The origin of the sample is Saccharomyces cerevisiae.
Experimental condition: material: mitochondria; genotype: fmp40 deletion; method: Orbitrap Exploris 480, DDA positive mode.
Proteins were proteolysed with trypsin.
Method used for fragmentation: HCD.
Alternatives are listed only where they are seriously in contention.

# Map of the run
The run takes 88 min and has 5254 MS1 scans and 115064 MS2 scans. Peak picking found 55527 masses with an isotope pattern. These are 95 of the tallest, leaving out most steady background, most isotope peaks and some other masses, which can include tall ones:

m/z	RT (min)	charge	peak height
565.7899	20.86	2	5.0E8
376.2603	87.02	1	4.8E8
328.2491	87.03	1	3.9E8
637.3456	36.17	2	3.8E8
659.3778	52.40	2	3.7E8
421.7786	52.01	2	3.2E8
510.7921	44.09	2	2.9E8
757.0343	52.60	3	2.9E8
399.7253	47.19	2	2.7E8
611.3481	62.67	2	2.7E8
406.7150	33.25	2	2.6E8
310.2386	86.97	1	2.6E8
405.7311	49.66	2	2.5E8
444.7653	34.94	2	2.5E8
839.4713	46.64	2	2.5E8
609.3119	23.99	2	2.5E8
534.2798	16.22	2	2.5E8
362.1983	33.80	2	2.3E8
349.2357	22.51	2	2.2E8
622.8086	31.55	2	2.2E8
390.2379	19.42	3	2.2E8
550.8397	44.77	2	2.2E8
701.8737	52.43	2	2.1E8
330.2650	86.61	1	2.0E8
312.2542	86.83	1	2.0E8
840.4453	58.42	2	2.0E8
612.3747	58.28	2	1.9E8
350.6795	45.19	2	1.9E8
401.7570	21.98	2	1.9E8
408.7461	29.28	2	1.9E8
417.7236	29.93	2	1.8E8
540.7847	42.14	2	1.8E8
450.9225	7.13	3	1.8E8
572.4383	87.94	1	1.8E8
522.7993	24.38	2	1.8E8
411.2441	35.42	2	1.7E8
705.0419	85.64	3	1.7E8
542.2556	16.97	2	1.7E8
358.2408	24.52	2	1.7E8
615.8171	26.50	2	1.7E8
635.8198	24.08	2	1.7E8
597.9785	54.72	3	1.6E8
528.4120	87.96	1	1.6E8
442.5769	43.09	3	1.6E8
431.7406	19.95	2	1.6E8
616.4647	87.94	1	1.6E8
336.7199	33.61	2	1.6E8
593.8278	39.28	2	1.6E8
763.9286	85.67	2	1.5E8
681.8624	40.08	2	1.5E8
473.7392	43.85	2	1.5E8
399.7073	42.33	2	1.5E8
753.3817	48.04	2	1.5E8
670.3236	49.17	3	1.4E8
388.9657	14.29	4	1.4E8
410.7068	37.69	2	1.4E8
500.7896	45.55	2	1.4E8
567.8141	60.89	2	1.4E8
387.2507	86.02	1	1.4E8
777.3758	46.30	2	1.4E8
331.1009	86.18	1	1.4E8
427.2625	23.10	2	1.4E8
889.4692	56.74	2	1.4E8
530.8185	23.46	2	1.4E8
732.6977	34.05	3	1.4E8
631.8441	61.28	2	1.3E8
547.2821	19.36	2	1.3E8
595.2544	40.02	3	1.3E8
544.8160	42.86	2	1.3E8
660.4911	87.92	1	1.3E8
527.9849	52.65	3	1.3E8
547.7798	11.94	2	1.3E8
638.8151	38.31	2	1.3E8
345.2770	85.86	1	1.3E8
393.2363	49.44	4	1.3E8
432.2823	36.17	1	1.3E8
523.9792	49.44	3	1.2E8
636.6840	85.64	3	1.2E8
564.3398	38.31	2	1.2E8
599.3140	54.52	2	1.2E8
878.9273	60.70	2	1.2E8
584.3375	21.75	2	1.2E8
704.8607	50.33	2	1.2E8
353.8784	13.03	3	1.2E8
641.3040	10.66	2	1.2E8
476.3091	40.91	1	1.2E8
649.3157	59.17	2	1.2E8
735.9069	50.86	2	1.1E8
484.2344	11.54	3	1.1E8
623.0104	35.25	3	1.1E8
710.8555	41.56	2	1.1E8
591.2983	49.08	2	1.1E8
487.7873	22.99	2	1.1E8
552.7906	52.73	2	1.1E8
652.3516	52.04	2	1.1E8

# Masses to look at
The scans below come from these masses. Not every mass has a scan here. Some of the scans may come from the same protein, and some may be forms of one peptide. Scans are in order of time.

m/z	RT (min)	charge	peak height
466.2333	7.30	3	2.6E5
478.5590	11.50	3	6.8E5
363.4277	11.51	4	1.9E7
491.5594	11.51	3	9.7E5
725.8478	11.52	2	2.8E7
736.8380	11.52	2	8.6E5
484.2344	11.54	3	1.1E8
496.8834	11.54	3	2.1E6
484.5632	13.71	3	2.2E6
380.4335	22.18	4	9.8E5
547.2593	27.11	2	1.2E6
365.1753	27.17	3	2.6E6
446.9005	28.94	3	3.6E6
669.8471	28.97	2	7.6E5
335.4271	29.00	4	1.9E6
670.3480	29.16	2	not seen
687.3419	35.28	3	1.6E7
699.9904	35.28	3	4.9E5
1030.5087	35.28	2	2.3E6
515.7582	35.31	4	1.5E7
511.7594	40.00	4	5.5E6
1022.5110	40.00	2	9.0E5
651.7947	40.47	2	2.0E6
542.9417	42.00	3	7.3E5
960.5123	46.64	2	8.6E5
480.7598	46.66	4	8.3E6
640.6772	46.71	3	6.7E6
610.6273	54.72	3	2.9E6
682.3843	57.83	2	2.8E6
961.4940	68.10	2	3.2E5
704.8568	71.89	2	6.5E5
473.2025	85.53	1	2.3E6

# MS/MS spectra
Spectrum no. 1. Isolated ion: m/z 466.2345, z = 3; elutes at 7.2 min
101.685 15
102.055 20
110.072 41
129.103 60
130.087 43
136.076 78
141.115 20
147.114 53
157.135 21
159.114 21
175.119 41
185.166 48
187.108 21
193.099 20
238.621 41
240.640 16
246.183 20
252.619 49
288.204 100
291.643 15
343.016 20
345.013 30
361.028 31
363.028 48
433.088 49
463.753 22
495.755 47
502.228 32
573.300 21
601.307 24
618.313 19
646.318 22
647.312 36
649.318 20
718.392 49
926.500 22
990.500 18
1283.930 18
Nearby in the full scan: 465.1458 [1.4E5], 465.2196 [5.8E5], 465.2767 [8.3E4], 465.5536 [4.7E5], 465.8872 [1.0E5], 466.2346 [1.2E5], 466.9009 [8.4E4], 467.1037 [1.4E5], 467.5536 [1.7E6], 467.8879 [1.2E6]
Candidate: VSGYPM[+15.9949]KENEVK [99%]
From: tRNA threonylcarbamoyladenosine dehydratase 1 (TCD1, P38756)
Assignments:
101.685 15 ?
102.055 20 E immonium
110.072 41 ?
129.103 60 y1-H2O
130.087 43 y1-NH3
136.076 78 Y immonium
141.115 20 ?
147.114 53 y1
157.135 21 ?
159.114 21 a2
175.119 41 ?
185.166 48 ?
187.108 21 b2
193.099 20 ?
238.621 41 ?
240.640 16 ?
246.183 20 y2
252.619 49 ?
288.204 100 ?
291.643 15 ?
343.016 20 ?
345.013 30 ?
361.028 31 ?
363.028 48 ?
433.088 49 ?
463.753 22 y8-CH4SO(2+)
495.755 47 y8(2+)
502.228 32 ?
573.300 21 ?
601.307 24 ?
618.313 19 y5
646.318 22 ?
647.312 36 ?
649.318 20 y11(2+)
718.392 49 ?
926.500 22 y8-CH4SO
990.500 18 y8
1283.930 18 ?

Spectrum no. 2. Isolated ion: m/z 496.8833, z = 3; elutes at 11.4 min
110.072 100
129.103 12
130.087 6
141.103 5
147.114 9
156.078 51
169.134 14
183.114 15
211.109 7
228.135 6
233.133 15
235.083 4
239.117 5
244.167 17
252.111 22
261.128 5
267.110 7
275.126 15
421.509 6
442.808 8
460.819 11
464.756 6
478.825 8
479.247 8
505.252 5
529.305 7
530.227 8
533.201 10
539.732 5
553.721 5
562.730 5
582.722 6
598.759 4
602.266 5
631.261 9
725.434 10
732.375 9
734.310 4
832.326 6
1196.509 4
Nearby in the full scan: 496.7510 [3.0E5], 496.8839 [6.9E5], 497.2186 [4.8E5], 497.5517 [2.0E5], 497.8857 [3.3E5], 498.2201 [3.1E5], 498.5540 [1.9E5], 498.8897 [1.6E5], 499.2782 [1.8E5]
Candidate: LNPVGVPNDDHHH + a calcium ion in place of two protons (+37.947 Da) (site open) [40%]
From: Cytochrome c oxidase subunit 4, mitochondrial (COX4, P04037), if the peptide is right
Assignments:
110.072 100 H immonium
129.103 12 ?
130.087 6 ?
141.103 5 ?
147.114 9 ?
156.078 51 y1
169.134 14 ?
183.114 15 ?
211.109 7 b2-NH3
228.135 6 b2
233.133 15 ?
235.083 4 ?
239.117 5 ?
244.167 17 ?
252.111 22 ?
261.128 5 ?
267.110 7 ?
275.126 15 y2-H2O
421.509 6 ?
442.808 8 ?
460.819 11 ?
464.756 6 ?
478.825 8 ?
479.247 8 ?
505.252 5 ?
529.305 7 ?
530.227 8 ?
533.201 10 y9(2+)
539.732 5 ?
553.721 5 ?
562.730 5 ?
582.722 6 y10(2+)
598.759 4 b11(2+)
602.266 5 ?
631.261 9 y11(2+)
725.434 10 ?
732.375 9 ?
734.310 4 ?
832.326 6 ?
1196.509 4 b11

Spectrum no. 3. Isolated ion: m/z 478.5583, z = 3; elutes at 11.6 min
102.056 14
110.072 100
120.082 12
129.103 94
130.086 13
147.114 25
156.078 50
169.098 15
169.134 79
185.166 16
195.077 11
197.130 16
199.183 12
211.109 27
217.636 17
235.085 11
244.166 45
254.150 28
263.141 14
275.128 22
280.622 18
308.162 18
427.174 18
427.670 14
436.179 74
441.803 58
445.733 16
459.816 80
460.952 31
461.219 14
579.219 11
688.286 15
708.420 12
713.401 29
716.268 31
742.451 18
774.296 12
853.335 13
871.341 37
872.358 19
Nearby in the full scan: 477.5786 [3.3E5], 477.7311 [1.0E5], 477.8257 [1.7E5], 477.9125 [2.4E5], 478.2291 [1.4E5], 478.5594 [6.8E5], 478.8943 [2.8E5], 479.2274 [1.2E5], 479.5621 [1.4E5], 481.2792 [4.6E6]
Candidate: LN[-17.0265]PVGVPNDDHHH [40%]
From: Cytochrome c oxidase subunit 4, mitochondrial (COX4, P04037), if the peptide is right
Assignments:
102.056 14 ?
110.072 100 H immonium
120.082 12 ?
129.103 94 ?
130.086 13 ?
147.114 25 ?
156.078 50 y1
169.098 15 ?
169.134 79 ?
185.166 16 ?
195.077 11 ?
197.130 16 ?
199.183 12 ?
211.109 27 b2
217.636 17 ?
235.085 11 ?
244.166 45 ?
254.150 28 internal PVG
263.141 14 ?
275.128 22 y2-H2O
280.622 18 ?
308.162 18 b3
427.174 18 y7-H2O(2+)
427.670 14 ?
436.179 74 y7(2+)
441.803 58 ?
445.733 16 ?
459.816 80 ?
460.952 31 ?
461.219 14 ?
579.219 11 internal PNDDH
688.286 15 ?
708.420 12 ?
713.401 29 ?
716.268 31 ?
742.451 18 ?
774.296 12 y6
853.335 13 y7-H2O
871.341 37 y7
872.358 19 ?

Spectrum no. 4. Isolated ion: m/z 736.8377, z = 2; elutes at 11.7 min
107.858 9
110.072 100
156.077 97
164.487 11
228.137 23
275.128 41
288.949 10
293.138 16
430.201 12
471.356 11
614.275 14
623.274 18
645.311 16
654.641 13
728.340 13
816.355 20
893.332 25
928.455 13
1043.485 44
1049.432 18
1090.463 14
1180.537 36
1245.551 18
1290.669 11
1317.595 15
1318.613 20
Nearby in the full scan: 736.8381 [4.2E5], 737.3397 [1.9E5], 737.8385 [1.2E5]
Candidate: LNPVGVPNDDHHH with a sodium ion in place of a proton (+21.982 Da); the site is not settled [90%]
From: Cytochrome c oxidase subunit 4, mitochondrial (COX4, P04037)
Assignments:
107.858 9 ?
110.072 100 H immonium
156.077 97 y1
164.487 11 ?
228.137 23 b2
275.128 41 y2-H2O
288.949 10 ?
293.138 16 y2
430.201 12 y3
471.356 11 ?
614.275 14 y11-H2O(2+)
623.274 18 y11(2+)
645.311 16 ?
654.641 13 ?
728.340 13 p-NH3(2+)
816.355 20 ?
893.332 25 y7
928.455 13 b9
1043.485 44 b10
1049.432 18 y9
1090.463 14 ?
1180.537 36 b11
1245.551 18 y11
1290.669 11 ?
1317.595 15 b12
1318.613 20 ?

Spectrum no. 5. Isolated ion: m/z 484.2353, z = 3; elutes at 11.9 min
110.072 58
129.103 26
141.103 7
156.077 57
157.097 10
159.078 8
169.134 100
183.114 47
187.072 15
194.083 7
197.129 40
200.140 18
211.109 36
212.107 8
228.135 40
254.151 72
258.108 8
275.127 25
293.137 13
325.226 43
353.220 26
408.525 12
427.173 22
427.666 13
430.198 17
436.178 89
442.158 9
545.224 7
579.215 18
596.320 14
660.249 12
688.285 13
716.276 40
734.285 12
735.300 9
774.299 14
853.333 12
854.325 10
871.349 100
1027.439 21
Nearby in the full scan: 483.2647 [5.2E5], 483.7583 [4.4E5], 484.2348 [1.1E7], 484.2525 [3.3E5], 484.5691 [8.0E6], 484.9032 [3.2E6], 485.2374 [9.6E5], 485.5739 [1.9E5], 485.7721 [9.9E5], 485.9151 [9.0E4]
Compared with scan 4, this peptide measures about 21.98 Da lighter. Shared peaks include scan 4's b2, y1, y2 and y3. Shifted by that mass: that scan's y7 to 871.349, y9 to 1027.439.
Candidate: LNPVGVPNDDHHH [99%]
From: Cytochrome c oxidase subunit 4, mitochondrial (COX4, P04037)
Assignments:
110.072 58 H immonium
129.103 26 internal VG-CO
141.103 7 ?
156.077 57 y1
157.097 10 internal VG
159.078 8 ?
169.134 100 internal PV-CO
183.114 47 ?
187.072 15 ?
194.083 7 ?
197.129 40 internal PV
200.140 18 a2
211.109 36 b2-NH3
212.107 8 ?
228.135 40 b2
254.151 72 internal PVG
258.108 8 ?
275.127 25 y2-H2O
293.137 13 y2
325.226 43 ?
353.220 26 internal PVGV
408.525 12 y11(3+)
427.173 22 y7-H2O(2+)
427.666 13 y7-NH3(2+)
430.198 17 y3
436.178 89 y7(2+)
442.158 9 internal PNDD
545.224 7 y4
579.215 18 internal PNDDH
596.320 14 ?
660.249 12 y5
688.285 13 ?
716.276 40 internal PNDDHH
734.285 12 ?
735.300 9 ?
774.299 14 y6
853.333 12 y7-H2O
854.325 10 y7-NH3
871.349 100 y7
1027.439 21 y9

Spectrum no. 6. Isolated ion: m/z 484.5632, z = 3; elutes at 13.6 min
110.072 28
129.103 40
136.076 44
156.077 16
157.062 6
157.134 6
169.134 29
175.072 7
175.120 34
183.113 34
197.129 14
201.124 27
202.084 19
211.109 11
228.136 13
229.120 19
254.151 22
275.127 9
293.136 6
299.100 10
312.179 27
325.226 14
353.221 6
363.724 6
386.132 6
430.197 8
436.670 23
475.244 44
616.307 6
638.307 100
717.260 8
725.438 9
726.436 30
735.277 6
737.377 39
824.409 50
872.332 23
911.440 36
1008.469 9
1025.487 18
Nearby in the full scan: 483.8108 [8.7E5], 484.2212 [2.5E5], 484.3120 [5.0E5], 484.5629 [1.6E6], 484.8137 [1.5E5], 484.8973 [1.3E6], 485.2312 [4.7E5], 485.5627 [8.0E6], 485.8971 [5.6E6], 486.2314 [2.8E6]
Against scan 5, the neutral mass is about 0.98 Da heavier. Recurring here: that scan's b2, y1, y2 and y3. Moved by the same mass, divided by the ion's charge: that scan's y7 to 872.332, y7(2+) to 436.670.
Candidate: LNPVGVPN[+0.9840]DDHHH [75%]
From: Cytochrome c oxidase subunit 4, mitochondrial (COX4, P04037), if the peptide is right
Assignments:
110.072 28 H immonium
129.103 40 ?
136.076 44 ?
156.077 16 y1
157.062 6 ?
157.134 6 ?
169.134 29 ?
175.072 7 ?
175.120 34 ?
183.113 34 ?
197.129 14 ?
201.124 27 ?
202.084 19 ?
211.109 11 b2-NH3
228.136 13 b2
229.120 19 ?
254.151 22 ?
275.127 9 y2-H2O
293.136 6 y2
299.100 10 ?
312.179 27 ?
325.226 14 ?
353.221 6 ?
363.724 6 ?
386.132 6 ?
430.197 8 y3
436.670 23 y7(2+)
475.244 44 ?
616.307 6 ?
638.307 100 ?
717.260 8 ?
725.438 9 ?
726.436 30 ?
735.277 6 ?
737.377 39 ?
824.409 50 ?
872.332 23 y7
911.440 36 ?
1008.469 9 ?
1025.487 18 ?

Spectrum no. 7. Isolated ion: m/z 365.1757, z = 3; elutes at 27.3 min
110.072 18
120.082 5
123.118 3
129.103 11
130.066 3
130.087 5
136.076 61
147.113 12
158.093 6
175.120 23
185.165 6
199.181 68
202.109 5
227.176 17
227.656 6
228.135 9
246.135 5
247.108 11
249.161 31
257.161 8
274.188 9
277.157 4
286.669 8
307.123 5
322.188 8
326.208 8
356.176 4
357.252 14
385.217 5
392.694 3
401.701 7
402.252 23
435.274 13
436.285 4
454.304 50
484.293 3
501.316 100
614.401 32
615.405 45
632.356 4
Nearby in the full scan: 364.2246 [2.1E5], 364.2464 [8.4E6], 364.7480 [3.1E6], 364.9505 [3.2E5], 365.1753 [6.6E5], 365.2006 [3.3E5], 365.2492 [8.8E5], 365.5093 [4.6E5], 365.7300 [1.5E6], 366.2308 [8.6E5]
Candidate: QYDDHLFR [99%]
From: tRNA threonylcarbamoyladenosine dehydratase 1 (TCD1, P38756)
Assignments:
110.072 18 H immonium
120.082 5 F immonium
123.118 3 ?
129.103 11 ?
130.066 3 ?
130.087 5 ?
136.076 61 Y immonium
147.113 12 ?
158.093 6 y1-NH3
175.120 23 y1
185.165 6 ?
199.181 68 ?
202.109 5 ?
227.176 17 ?
227.656 6 ?
228.135 9 ?
246.135 5 ?
247.108 11 ?
249.161 31 ?
257.161 8 ?
274.188 9 ?
277.157 4 ?
286.669 8 y4(2+)
307.123 5 ?
322.188 8 y2
326.208 8 ?
356.176 4 ?
357.252 14 ?
385.217 5 ?
392.694 3 y6-H2O(2+)
401.701 7 y6(2+)
402.252 23 ?
435.274 13 y3
436.285 4 ?
454.304 50 ?
484.293 3 ?
501.316 100 ?
614.401 32 ?
615.405 45 ?
632.356 4 ?

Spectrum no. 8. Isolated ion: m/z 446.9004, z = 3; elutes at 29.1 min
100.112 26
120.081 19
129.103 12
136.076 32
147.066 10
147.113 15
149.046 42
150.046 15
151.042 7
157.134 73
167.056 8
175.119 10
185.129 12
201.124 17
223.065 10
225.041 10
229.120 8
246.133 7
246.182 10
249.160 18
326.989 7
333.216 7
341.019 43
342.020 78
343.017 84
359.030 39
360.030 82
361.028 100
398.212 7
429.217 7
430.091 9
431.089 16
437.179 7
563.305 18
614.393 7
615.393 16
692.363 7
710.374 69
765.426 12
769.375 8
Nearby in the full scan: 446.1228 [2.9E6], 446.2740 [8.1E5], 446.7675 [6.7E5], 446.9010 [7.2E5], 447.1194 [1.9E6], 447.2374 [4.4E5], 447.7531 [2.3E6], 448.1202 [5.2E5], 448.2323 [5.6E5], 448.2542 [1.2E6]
Candidate: VDLLEYAHHNK [90%]
From: tRNA threonylcarbamoyladenosine dehydratase 1 (TCD1, P38756)
Assignments:
100.112 26 ?
120.081 19 ?
129.103 12 y1-H2O
136.076 32 Y immonium
147.066 10 ?
147.113 15 y1
149.046 42 ?
150.046 15 ?
151.042 7 ?
157.134 73 ?
167.056 8 ?
175.119 10 ?
185.129 12 ?
201.124 17 ?
223.065 10 ?
225.041 10 ?
229.120 8 ?
246.133 7 ?
246.182 10 ?
249.160 18 ?
326.989 7 ?
333.216 7 ?
341.019 43 ?
342.020 78 ?
343.017 84 ?
359.030 39 ?
360.030 82 ?
361.028 100 ?
398.212 7 y3
429.217 7 ?
430.091 9 ?
431.089 16 ?
437.179 7 ?
563.305 18 ?
614.393 7 ?
615.393 16 ?
692.363 7 ?
710.374 69 ?
765.426 12 ?
769.375 8 y6

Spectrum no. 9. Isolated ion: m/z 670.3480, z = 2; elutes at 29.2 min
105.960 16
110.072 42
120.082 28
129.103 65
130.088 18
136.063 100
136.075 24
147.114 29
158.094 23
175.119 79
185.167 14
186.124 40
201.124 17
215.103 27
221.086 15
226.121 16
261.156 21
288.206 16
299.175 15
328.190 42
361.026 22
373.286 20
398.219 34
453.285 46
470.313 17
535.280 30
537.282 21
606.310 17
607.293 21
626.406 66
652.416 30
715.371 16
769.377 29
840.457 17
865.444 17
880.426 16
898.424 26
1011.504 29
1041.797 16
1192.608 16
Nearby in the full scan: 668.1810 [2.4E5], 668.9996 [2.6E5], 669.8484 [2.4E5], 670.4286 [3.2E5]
Candidate: VDLLEYAHHNK via the M+1 peak [99%]
From: tRNA threonylcarbamoyladenosine dehydratase 1 (TCD1, P38756)
Assignments:
105.960 16 ?
110.072 42 H immonium
120.082 28 ?
129.103 65 y1-H2O
130.088 18 y1-NH3
136.063 100 ?
136.075 24 Y immonium
147.114 29 y1
158.094 23 ?
175.119 79 ?
185.167 14 ?
186.124 40 ?
201.124 17 ?
215.103 27 b2
221.086 15 ?
226.121 16 ?
261.156 21 y2
288.206 16 ?
299.175 15 ?
328.190 42 b3
361.026 22 ?
373.286 20 ?
398.219 34 y3
453.285 46 ?
470.313 17 ?
535.280 30 y4
537.282 21 ?
606.310 17 y5
607.293 21 ?
626.406 66 ?
652.416 30 ?
715.371 16 b6-H2O
769.377 29 y6
840.457 17 ?
865.444 17 ?
880.426 16 y7-H2O
898.424 26 y7
1011.504 29 y8
1041.797 16 ?
1192.608 16 ?

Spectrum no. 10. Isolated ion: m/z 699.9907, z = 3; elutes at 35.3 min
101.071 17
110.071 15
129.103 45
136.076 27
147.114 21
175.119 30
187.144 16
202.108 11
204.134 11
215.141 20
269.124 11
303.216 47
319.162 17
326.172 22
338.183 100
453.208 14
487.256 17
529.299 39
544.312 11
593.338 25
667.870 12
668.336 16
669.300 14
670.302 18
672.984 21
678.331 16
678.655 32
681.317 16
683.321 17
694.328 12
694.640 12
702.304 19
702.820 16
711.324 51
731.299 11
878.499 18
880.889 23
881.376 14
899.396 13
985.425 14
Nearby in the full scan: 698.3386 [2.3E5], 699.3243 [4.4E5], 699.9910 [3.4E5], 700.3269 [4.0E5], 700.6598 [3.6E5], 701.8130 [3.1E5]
Candidate: KGTM[+15.9949]KDPIIIESYDDYR and a calcium ion in place of two protons (+37.947 Da), position not fixed by the fragments [40%]
From: Cytochrome c oxidase subunit 4, mitochondrial (COX4, P04037), if the peptide is right
Assignments:
101.071 17 ?
110.071 15 ?
129.103 45 ?
136.076 27 Y immonium
147.114 21 ?
175.119 30 y1
187.144 16 ?
202.108 11 ?
204.134 11 ?
215.141 20 ?
269.124 11 ?
303.216 47 ?
319.162 17 ?
326.172 22 internal DPI
338.183 100 y2
453.208 14 y3
487.256 17 ?
529.299 39 ?
544.312 11 ?
593.338 25 ?
667.870 12 ?
668.336 16 ?
669.300 14 ?
670.302 18 ?
672.984 21 ?
678.331 16 ?
678.655 32 p-CH4SO(3+)
681.317 16 ?
683.321 17 ?
694.328 12 ?
694.640 12 ?
702.304 19 y11-H2O(2+)
702.820 16 ?
711.324 51 y11(2+)
731.299 11 y5
878.499 18 ?
880.889 23 b15(2+)
881.376 14 ?
899.396 13 ?
985.425 14 y16(2+)

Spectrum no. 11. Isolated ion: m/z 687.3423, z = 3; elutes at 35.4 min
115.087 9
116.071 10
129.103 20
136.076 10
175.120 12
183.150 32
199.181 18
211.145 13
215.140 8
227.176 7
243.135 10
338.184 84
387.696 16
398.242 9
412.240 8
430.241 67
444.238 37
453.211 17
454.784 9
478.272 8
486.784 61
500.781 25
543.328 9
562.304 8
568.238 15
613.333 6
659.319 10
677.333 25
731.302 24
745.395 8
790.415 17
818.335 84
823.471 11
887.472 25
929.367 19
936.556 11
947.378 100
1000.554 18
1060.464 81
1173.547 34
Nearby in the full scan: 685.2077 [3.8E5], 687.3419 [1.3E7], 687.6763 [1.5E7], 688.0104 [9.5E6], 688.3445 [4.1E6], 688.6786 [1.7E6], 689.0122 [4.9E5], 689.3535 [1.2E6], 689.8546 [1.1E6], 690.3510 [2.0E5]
Candidate: KGTM[+15.9949]KDPIIIESYDDYR [99%]
From: Cytochrome c oxidase subunit 4, mitochondrial (COX4, P04037)
Assignments:
115.087 9 ?
116.071 10 ?
129.103 20 ?
136.076 10 Y immonium
175.120 12 y1
183.150 32 internal PI-CO
199.181 18 internal II-CO
211.145 13 internal PI
215.140 8 internal IE-CO
227.176 7 internal II
243.135 10 internal IE
338.184 84 y2
387.696 16 b7(2+)
398.242 9 ?
412.240 8 ?
430.241 67 ?
444.238 37 b8(2+)
453.211 17 y3
454.784 9 ?
478.272 8 ?
486.784 61 ?
500.781 25 b9(2+)
543.328 9 ?
562.304 8 b5
568.238 15 y4
613.333 6 b11-NH3(2+)
659.319 10 b6-H2O
677.333 25 b6
731.302 24 y5
745.395 8 ?
790.415 17 ?
818.335 84 y6
823.471 11 b8-CH4SO
887.472 25 b8
929.367 19 y7-H2O
936.556 11 b9-CH4SO
947.378 100 y7
1000.554 18 b9
1060.464 81 y8
1173.547 34 y9

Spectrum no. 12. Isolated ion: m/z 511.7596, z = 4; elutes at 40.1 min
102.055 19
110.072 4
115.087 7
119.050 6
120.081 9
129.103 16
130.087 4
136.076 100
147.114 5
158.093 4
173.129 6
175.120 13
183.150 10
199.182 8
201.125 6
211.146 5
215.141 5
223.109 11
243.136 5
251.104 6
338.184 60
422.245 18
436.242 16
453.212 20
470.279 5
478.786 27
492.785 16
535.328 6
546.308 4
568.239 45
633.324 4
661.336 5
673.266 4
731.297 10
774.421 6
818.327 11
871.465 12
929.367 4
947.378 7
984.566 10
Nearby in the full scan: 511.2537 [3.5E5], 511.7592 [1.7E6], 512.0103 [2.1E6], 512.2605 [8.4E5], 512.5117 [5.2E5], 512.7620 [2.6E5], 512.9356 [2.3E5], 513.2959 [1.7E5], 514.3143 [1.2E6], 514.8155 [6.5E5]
Compared with scan 11, the neutral mass is about 16.00 Da lighter. The peaks in common include scan 11's y1, y2, y3, y4, y5, y6 and y7. Shifted by that mass, divided by the ion's charge: that scan's b5 to 546.308, b6 to 661.336, b8 to 871.465, b8(2+) to 436.242, b9 to 984.566.
Candidate: KGTMKDPIIIESYDDYR [99%]
From: Cytochrome c oxidase subunit 4, mitochondrial (COX4, P04037)
Assignments:
102.055 19 E immonium
110.072 4 ?
115.087 7 ?
119.050 6 ?
120.081 9 ?
129.103 16 ?
130.087 4 ?
136.076 100 Y immonium
147.114 5 ?
158.093 4 y1-NH3
173.129 6 ?
175.120 13 y1
183.150 10 internal PI-CO
199.182 8 ?
201.125 6 ?
211.146 5 internal PI
215.141 5 internal IE-CO
223.109 11 internal SY-CO
243.136 5 internal IE
251.104 6 internal SY
338.184 60 y2
422.245 18 ?
436.242 16 b8(2+)
453.212 20 y3
470.279 5 ?
478.786 27 ?
492.785 16 b9(2+)
535.328 6 ?
546.308 4 b5
568.239 45 y4
633.324 4 ?
661.336 5 b6
673.266 4 ?
731.297 10 y5
774.421 6 ?
818.327 11 y6
871.465 12 b8
929.367 4 y7-H2O
947.378 7 y7
984.566 10 b9

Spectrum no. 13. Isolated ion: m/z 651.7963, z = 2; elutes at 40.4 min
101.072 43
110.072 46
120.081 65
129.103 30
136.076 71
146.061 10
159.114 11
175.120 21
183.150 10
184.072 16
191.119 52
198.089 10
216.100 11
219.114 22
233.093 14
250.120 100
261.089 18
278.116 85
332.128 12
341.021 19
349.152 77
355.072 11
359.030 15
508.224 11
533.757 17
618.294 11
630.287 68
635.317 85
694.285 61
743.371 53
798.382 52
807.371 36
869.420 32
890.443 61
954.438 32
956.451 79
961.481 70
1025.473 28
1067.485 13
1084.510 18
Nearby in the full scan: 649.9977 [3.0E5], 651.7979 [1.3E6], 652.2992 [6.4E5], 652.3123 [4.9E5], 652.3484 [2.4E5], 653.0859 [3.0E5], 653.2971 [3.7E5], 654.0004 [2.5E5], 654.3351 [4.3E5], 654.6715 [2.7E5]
Candidate: NYAFLGEEGM[+15.9949]R [99%]
From: tRNA threonylcarbamoyladenosine dehydratase 1 (TCD1, P38756)
Assignments:
101.072 43 ?
110.072 46 ?
120.081 65 F immonium
129.103 30 ?
136.076 71 Y immonium
146.061 10 ?
159.114 11 ?
175.120 21 y1
183.150 10 ?
184.072 16 ?
191.119 52 internal AF-CO
198.089 10 ?
216.100 11 ?
219.114 22 internal AF
233.093 14 ?
250.120 100 a2
261.089 18 b2-NH3
278.116 85 b2
332.128 12 b3-NH3
341.021 19 ?
349.152 77 b3
355.072 11 ?
359.030 15 ?
508.224 11 y4
533.757 17 ?
618.294 11 ?
630.287 68 y6-CH4SO
635.317 85 ?
694.285 61 y6
743.371 53 y7-CH4SO
798.382 52 ?
807.371 36 y7
869.420 32 ?
890.443 61 y8-CH4SO
954.438 32 y8
956.451 79 ?
961.481 70 y9-CH4SO
1025.473 28 y9
1067.485 13 ?
1084.510 18 ?

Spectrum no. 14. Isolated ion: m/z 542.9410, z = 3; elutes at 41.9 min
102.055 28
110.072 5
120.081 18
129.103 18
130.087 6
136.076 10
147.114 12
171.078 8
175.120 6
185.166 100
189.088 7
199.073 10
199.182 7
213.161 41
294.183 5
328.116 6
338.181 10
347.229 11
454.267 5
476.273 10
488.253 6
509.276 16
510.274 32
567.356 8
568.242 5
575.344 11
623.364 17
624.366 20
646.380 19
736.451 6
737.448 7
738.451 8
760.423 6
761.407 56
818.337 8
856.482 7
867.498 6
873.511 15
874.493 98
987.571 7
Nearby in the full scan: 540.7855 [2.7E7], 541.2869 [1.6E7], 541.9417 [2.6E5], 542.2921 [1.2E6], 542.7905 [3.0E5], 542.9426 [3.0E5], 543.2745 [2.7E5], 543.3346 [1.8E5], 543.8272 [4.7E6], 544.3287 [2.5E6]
Relative to scan 12, this peptide measures about 417.21 Da lighter. Shared peaks include scan 12's y1, y2, y4 and y6. Moved by the same mass: scan 12's b8 to 454.267 (b4 here), b9 to 567.356 (b5 here).
Candidate: KDPIIIESYDDYR [90%]
From: Cytochrome c oxidase subunit 4, mitochondrial (COX4, P04037)
Assignments:
102.055 28 E immonium
110.072 5 ?
120.081 18 ?
129.103 18 ?
130.087 6 ?
136.076 10 Y immonium
147.114 12 ?
171.078 8 ?
175.120 6 y1
185.166 100 ?
189.088 7 ?
199.073 10 ?
199.182 7 ?
213.161 41 ?
294.183 5 ?
328.116 6 ?
338.181 10 y2
347.229 11 ?
454.267 5 b4
476.273 10 ?
488.253 6 ?
509.276 16 ?
510.274 32 ?
567.356 8 b5
568.242 5 y4
575.344 11 ?
623.364 17 ?
624.366 20 ?
646.380 19 ?
736.451 6 ?
737.448 7 ?
738.451 8 ?
760.423 6 ?
761.407 56 ?
818.337 8 y6
856.482 7 ?
867.498 6 ?
873.511 15 ?
874.493 98 ?
987.571 7 ?

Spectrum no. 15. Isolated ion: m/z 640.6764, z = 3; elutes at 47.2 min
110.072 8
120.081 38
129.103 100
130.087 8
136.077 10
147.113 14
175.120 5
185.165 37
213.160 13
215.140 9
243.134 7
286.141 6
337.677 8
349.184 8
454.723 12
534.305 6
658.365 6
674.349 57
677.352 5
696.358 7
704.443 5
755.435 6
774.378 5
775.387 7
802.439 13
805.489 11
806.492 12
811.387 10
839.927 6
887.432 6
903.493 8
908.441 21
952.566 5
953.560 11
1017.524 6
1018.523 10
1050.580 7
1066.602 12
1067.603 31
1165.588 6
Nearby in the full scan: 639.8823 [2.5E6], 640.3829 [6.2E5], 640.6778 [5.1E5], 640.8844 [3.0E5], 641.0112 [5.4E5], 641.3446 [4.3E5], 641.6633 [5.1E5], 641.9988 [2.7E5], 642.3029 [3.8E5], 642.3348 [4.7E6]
Candidate: KLEGIDVFDTKPLDSSR [99%]
From: Cytochrome c oxidase subunit 4, mitochondrial (COX4, P04037)
Assignments:
110.072 8 ?
120.081 38 F immonium
129.103 100 ?
130.087 8 ?
136.077 10 ?
147.113 14 ?
175.120 5 y1
185.165 37 ?
213.160 13 ?
215.140 9 ?
243.134 7 ?
286.141 6 internal GID
337.677 8 y6(2+)
349.184 8 y3
454.723 12 ?
534.305 6 ?
658.365 6 ?
674.349 57 y6
677.352 5 ?
696.358 7 ?
704.443 5 ?
755.435 6 b7
774.378 5 ?
775.387 7 y14(2+)
802.439 13 y7
805.489 11 ?
806.492 12 ?
811.387 10 ?
839.927 6 y15(2+)
887.432 6 ?
903.493 8 y8
908.441 21 ?
952.566 5 ?
953.560 11 ?
1017.524 6 b9
1018.523 10 y9
1050.580 7 ?
1066.602 12 ?
1067.603 31 ?
1165.588 6 y10

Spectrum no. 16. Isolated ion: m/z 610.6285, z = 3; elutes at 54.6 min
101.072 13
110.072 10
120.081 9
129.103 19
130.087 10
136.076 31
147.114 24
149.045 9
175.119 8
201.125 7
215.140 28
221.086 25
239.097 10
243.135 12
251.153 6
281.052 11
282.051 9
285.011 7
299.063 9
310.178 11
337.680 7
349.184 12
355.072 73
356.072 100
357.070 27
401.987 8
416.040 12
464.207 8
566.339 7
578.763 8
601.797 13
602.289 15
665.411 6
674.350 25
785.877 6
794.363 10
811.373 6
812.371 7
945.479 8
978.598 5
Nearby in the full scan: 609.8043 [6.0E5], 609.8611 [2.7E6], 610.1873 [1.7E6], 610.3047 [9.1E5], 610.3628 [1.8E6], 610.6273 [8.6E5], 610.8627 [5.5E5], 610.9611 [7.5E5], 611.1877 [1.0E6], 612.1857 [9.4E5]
Candidate: LEGIDVFDTKPLDSSR with a calcium ion in place of two protons (+37.947 Da); the site is not settled [40%]
From: Cytochrome c oxidase subunit 4, mitochondrial (COX4, P04037), if the peptide is right
Assignments:
101.072 13 ?
110.072 10 ?
120.081 9 F immonium
129.103 19 ?
130.087 10 ?
136.076 31 ?
147.114 24 ?
149.045 9 ?
175.119 8 y1
201.125 7 ?
215.140 28 a2
221.086 25 ?
239.097 10 ?
243.135 12 b2
251.153 6 ?
281.052 11 ?
282.051 9 ?
285.011 7 ?
299.063 9 ?
310.178 11 ?
337.680 7 y6(2+)
349.184 12 y3
355.072 73 ?
356.072 100 ?
357.070 27 ?
401.987 8 ?
416.040 12 ?
464.207 8 y4
566.339 7 ?
578.763 8 b10(2+)
601.797 13 ?
602.289 15 ?
665.411 6 ?
674.350 25 y6
785.877 6 ?
794.363 10 y14(2+)
811.373 6 ?
812.371 7 ?
945.479 8 ?
978.598 5 ?

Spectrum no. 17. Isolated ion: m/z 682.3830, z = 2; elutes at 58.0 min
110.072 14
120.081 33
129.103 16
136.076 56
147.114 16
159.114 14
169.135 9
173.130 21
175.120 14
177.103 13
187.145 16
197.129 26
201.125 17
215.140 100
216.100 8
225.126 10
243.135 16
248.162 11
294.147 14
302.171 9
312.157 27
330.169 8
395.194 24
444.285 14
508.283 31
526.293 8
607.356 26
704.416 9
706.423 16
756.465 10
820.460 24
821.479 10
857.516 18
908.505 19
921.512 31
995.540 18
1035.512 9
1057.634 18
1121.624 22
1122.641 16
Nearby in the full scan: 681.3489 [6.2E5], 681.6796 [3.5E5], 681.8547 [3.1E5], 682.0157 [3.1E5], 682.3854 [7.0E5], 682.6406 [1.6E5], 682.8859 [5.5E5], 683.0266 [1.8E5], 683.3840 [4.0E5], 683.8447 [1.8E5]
Candidate: EISLTNVVLM[+15.9949]TK [99%]
From: tRNA threonylcarbamoyladenosine dehydratase 1 (TCD1, P38756)
Assignments:
110.072 14 ?
120.081 33 ?
129.103 16 y1-H2O
136.076 56 ?
147.114 16 y1
159.114 14 ?
169.135 9 ?
173.130 21 internal IS-CO
175.120 14 ?
177.103 13 ?
187.145 16 ?
197.129 26 ?
201.125 17 internal IS
215.140 100 a2
216.100 8 internal TN
225.126 10 b2-H2O
243.135 16 b2
248.162 11 y2
294.147 14 ?
302.171 9 a3
312.157 27 b3-H2O
330.169 8 b3
395.194 24 y3
444.285 14 y4-CH4SO
508.283 31 y4
526.293 8 b5-H2O
607.356 26 y5
704.416 9 ?
706.423 16 y6
756.465 10 y7-CH4SO
820.460 24 y7
821.479 10 ?
857.516 18 y8-CH4SO
908.505 19 ?
921.512 31 y8
995.540 18 ?
1035.512 9 ?
1057.634 18 y10-CH4SO
1121.624 22 y10
1122.641 16 ?

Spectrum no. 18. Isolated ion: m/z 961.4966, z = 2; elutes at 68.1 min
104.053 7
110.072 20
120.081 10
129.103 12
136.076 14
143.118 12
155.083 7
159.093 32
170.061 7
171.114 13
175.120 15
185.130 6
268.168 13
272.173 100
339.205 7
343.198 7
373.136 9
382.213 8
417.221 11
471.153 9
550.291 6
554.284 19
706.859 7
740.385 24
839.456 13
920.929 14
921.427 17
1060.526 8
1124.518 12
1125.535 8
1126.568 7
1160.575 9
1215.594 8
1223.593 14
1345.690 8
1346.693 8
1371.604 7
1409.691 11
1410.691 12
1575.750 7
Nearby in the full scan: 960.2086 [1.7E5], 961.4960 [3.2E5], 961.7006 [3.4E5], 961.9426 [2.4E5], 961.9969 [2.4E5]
Candidate: GIATGISVVFSNEM[+15.9949]LDPR [90%]
From: tRNA threonylcarbamoyladenosine dehydratase 1 (TCD1, P38756)
Assignments:
104.053 7 M immonium
110.072 20 ?
120.081 10 F immonium
129.103 12 ?
136.076 14 ?
143.118 12 a2
155.083 7 ?
159.093 32 ?
170.061 7 ?
171.114 13 b2
175.120 15 y1
185.130 6 ?
268.168 13 ?
272.173 100 y2
339.205 7 ?
343.198 7 b4
373.136 9 ?
382.213 8 b5-H2O
417.221 11 ?
471.153 9 ?
550.291 6 ?
554.284 19 ?
706.859 7 ?
740.385 24 ?
839.456 13 ?
920.929 14 ?
921.427 17 ?
1060.526 8 ?
1124.518 12 y9
1125.535 8 ?
1126.568 7 ?
1160.575 9 ?
1215.594 8 ?
1223.593 14 y10
1345.690 8 y12-CH4SO
1346.693 8 y12-CH4SO isotope
1371.604 7 ?
1409.691 11 y12
1410.691 12 y12 isotope
1575.750 7 ?

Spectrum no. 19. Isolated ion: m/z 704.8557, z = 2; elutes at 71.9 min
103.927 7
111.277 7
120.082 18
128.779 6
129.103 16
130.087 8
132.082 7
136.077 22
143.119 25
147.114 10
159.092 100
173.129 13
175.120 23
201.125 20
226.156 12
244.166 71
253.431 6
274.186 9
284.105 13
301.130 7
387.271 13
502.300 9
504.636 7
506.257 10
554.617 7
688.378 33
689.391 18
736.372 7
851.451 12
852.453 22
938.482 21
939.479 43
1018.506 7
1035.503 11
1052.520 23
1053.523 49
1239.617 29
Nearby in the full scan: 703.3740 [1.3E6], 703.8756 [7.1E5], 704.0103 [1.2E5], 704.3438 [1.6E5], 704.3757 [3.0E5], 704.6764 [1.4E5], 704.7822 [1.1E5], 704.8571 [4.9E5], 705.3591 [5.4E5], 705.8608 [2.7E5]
Candidate: VAWNSYWDIVR [99%]
From: Cardiolipin synthase (CMP-forming) (CRD1, Q07560)
Assignments:
103.927 7 ?
111.277 7 ?
120.082 18 ?
128.779 6 ?
129.103 16 ?
130.087 8 ?
132.082 7 ?
136.077 22 Y immonium
143.119 25 a2
147.114 10 ?
159.092 100 W immonium
173.129 13 ?
175.120 23 y1
201.125 20 ?
226.156 12 ?
244.166 71 ?
253.431 6 ?
274.186 9 y2
284.105 13 ?
301.130 7 internal WN
387.271 13 y3
502.300 9 y4
504.636 7 ?
506.257 10 ?
554.617 7 ?
688.378 33 y5
689.391 18 ?
736.372 7 ?
851.451 12 y6
852.453 22 ?
938.482 21 y7
939.479 43 ?
1018.506 7 ?
1035.503 11 y8-NH3
1052.520 23 y8
1053.523 49 ?
1239.617 29 ?

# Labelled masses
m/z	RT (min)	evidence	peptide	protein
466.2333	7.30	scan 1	VSGYPM[+15.9949]KENEVK	TCD1
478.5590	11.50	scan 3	LN[-17.0265]PVGVPNDDHHH (only a guess)	COX4, if the peptide is right
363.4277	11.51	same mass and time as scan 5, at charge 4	LNPVGVPNDDHHH	COX4
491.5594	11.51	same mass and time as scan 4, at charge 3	LNPVGVPNDDHHH with a sodium ion in place of a proton (+21.982 Da); the site is not settled	COX4
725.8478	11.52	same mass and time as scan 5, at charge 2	LNPVGVPNDDHHH	COX4
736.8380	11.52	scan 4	LNPVGVPNDDHHH, carrying a sodium ion in place of a proton (+21.982 Da) at an undetermined site	COX4
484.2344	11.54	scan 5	LNPVGVPNDDHHH	COX4
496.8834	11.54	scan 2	LNPVGVPNDDHHH + a calcium ion in place of two protons (+37.947 Da) (site open) (only a guess)	COX4, if the peptide is right
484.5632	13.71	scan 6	LNPVGVPN[+0.9840]DDHHH (uncertain)	COX4, if the peptide is right
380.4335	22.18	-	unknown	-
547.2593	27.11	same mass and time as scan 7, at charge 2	QYDDHLFR	TCD1
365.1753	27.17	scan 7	QYDDHLFR	TCD1
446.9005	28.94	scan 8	VDLLEYAHHNK	TCD1
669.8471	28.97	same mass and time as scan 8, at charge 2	VDLLEYAHHNK	TCD1
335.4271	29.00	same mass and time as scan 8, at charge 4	VDLLEYAHHNK	TCD1
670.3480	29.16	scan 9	VDLLEYAHHNK via the M+1 peak	TCD1
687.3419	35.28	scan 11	KGTM[+15.9949]KDPIIIESYDDYR	COX4
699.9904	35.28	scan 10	KGTM[+15.9949]KDPIIIESYDDYR, carrying a calcium ion in place of two protons (+37.947 Da) at an undetermined site (only a guess)	COX4, if the peptide is right
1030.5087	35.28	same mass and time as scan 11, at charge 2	KGTM[+15.9949]KDPIIIESYDDYR	COX4
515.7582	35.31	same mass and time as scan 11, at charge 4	KGTM[+15.9949]KDPIIIESYDDYR	COX4
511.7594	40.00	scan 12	KGTMKDPIIIESYDDYR	COX4
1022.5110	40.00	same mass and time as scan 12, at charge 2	KGTMKDPIIIESYDDYR	COX4
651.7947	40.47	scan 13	NYAFLGEEGM[+15.9949]R	TCD1
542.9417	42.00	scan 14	KDPIIIESYDDYR	COX4
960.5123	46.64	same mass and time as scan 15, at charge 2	KLEGIDVFDTKPLDSSR	COX4
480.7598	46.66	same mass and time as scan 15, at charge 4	KLEGIDVFDTKPLDSSR	COX4
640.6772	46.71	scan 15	KLEGIDVFDTKPLDSSR	COX4
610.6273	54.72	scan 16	LEGIDVFDTKPLDSSR with a calcium ion in place of two protons (+37.947 Da) (unlocalised) (only a guess)	COX4, if the peptide is right
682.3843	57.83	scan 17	EISLTNVVLM[+15.9949]TK	TCD1
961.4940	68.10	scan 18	GIATGISVVFSNEM[+15.9949]LDPR	TCD1
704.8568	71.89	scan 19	VAWNSYWDIVR	CRD1
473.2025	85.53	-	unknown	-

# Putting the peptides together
- Scans 1, 7, 8, 9, 13, 17 and 18: 6 peptides of tRNA threonylcarbamoyladenosine dehydratase 1 (TCD1, P38756). These scans cover residues 47-54, 60-70, 183-193, 236-253, 301-312 and 378-389 of its 429 residues.
- Scans 4, 5, 11, 12, 14 and 15: 4 peptides of Cytochrome c oxidase subunit 4, mitochondrial (COX4, P04037). These scans cover residues 74-107 and 143-155 of its 155 residues. Scans 2, 3, 6, 10 and 16 may belong here too.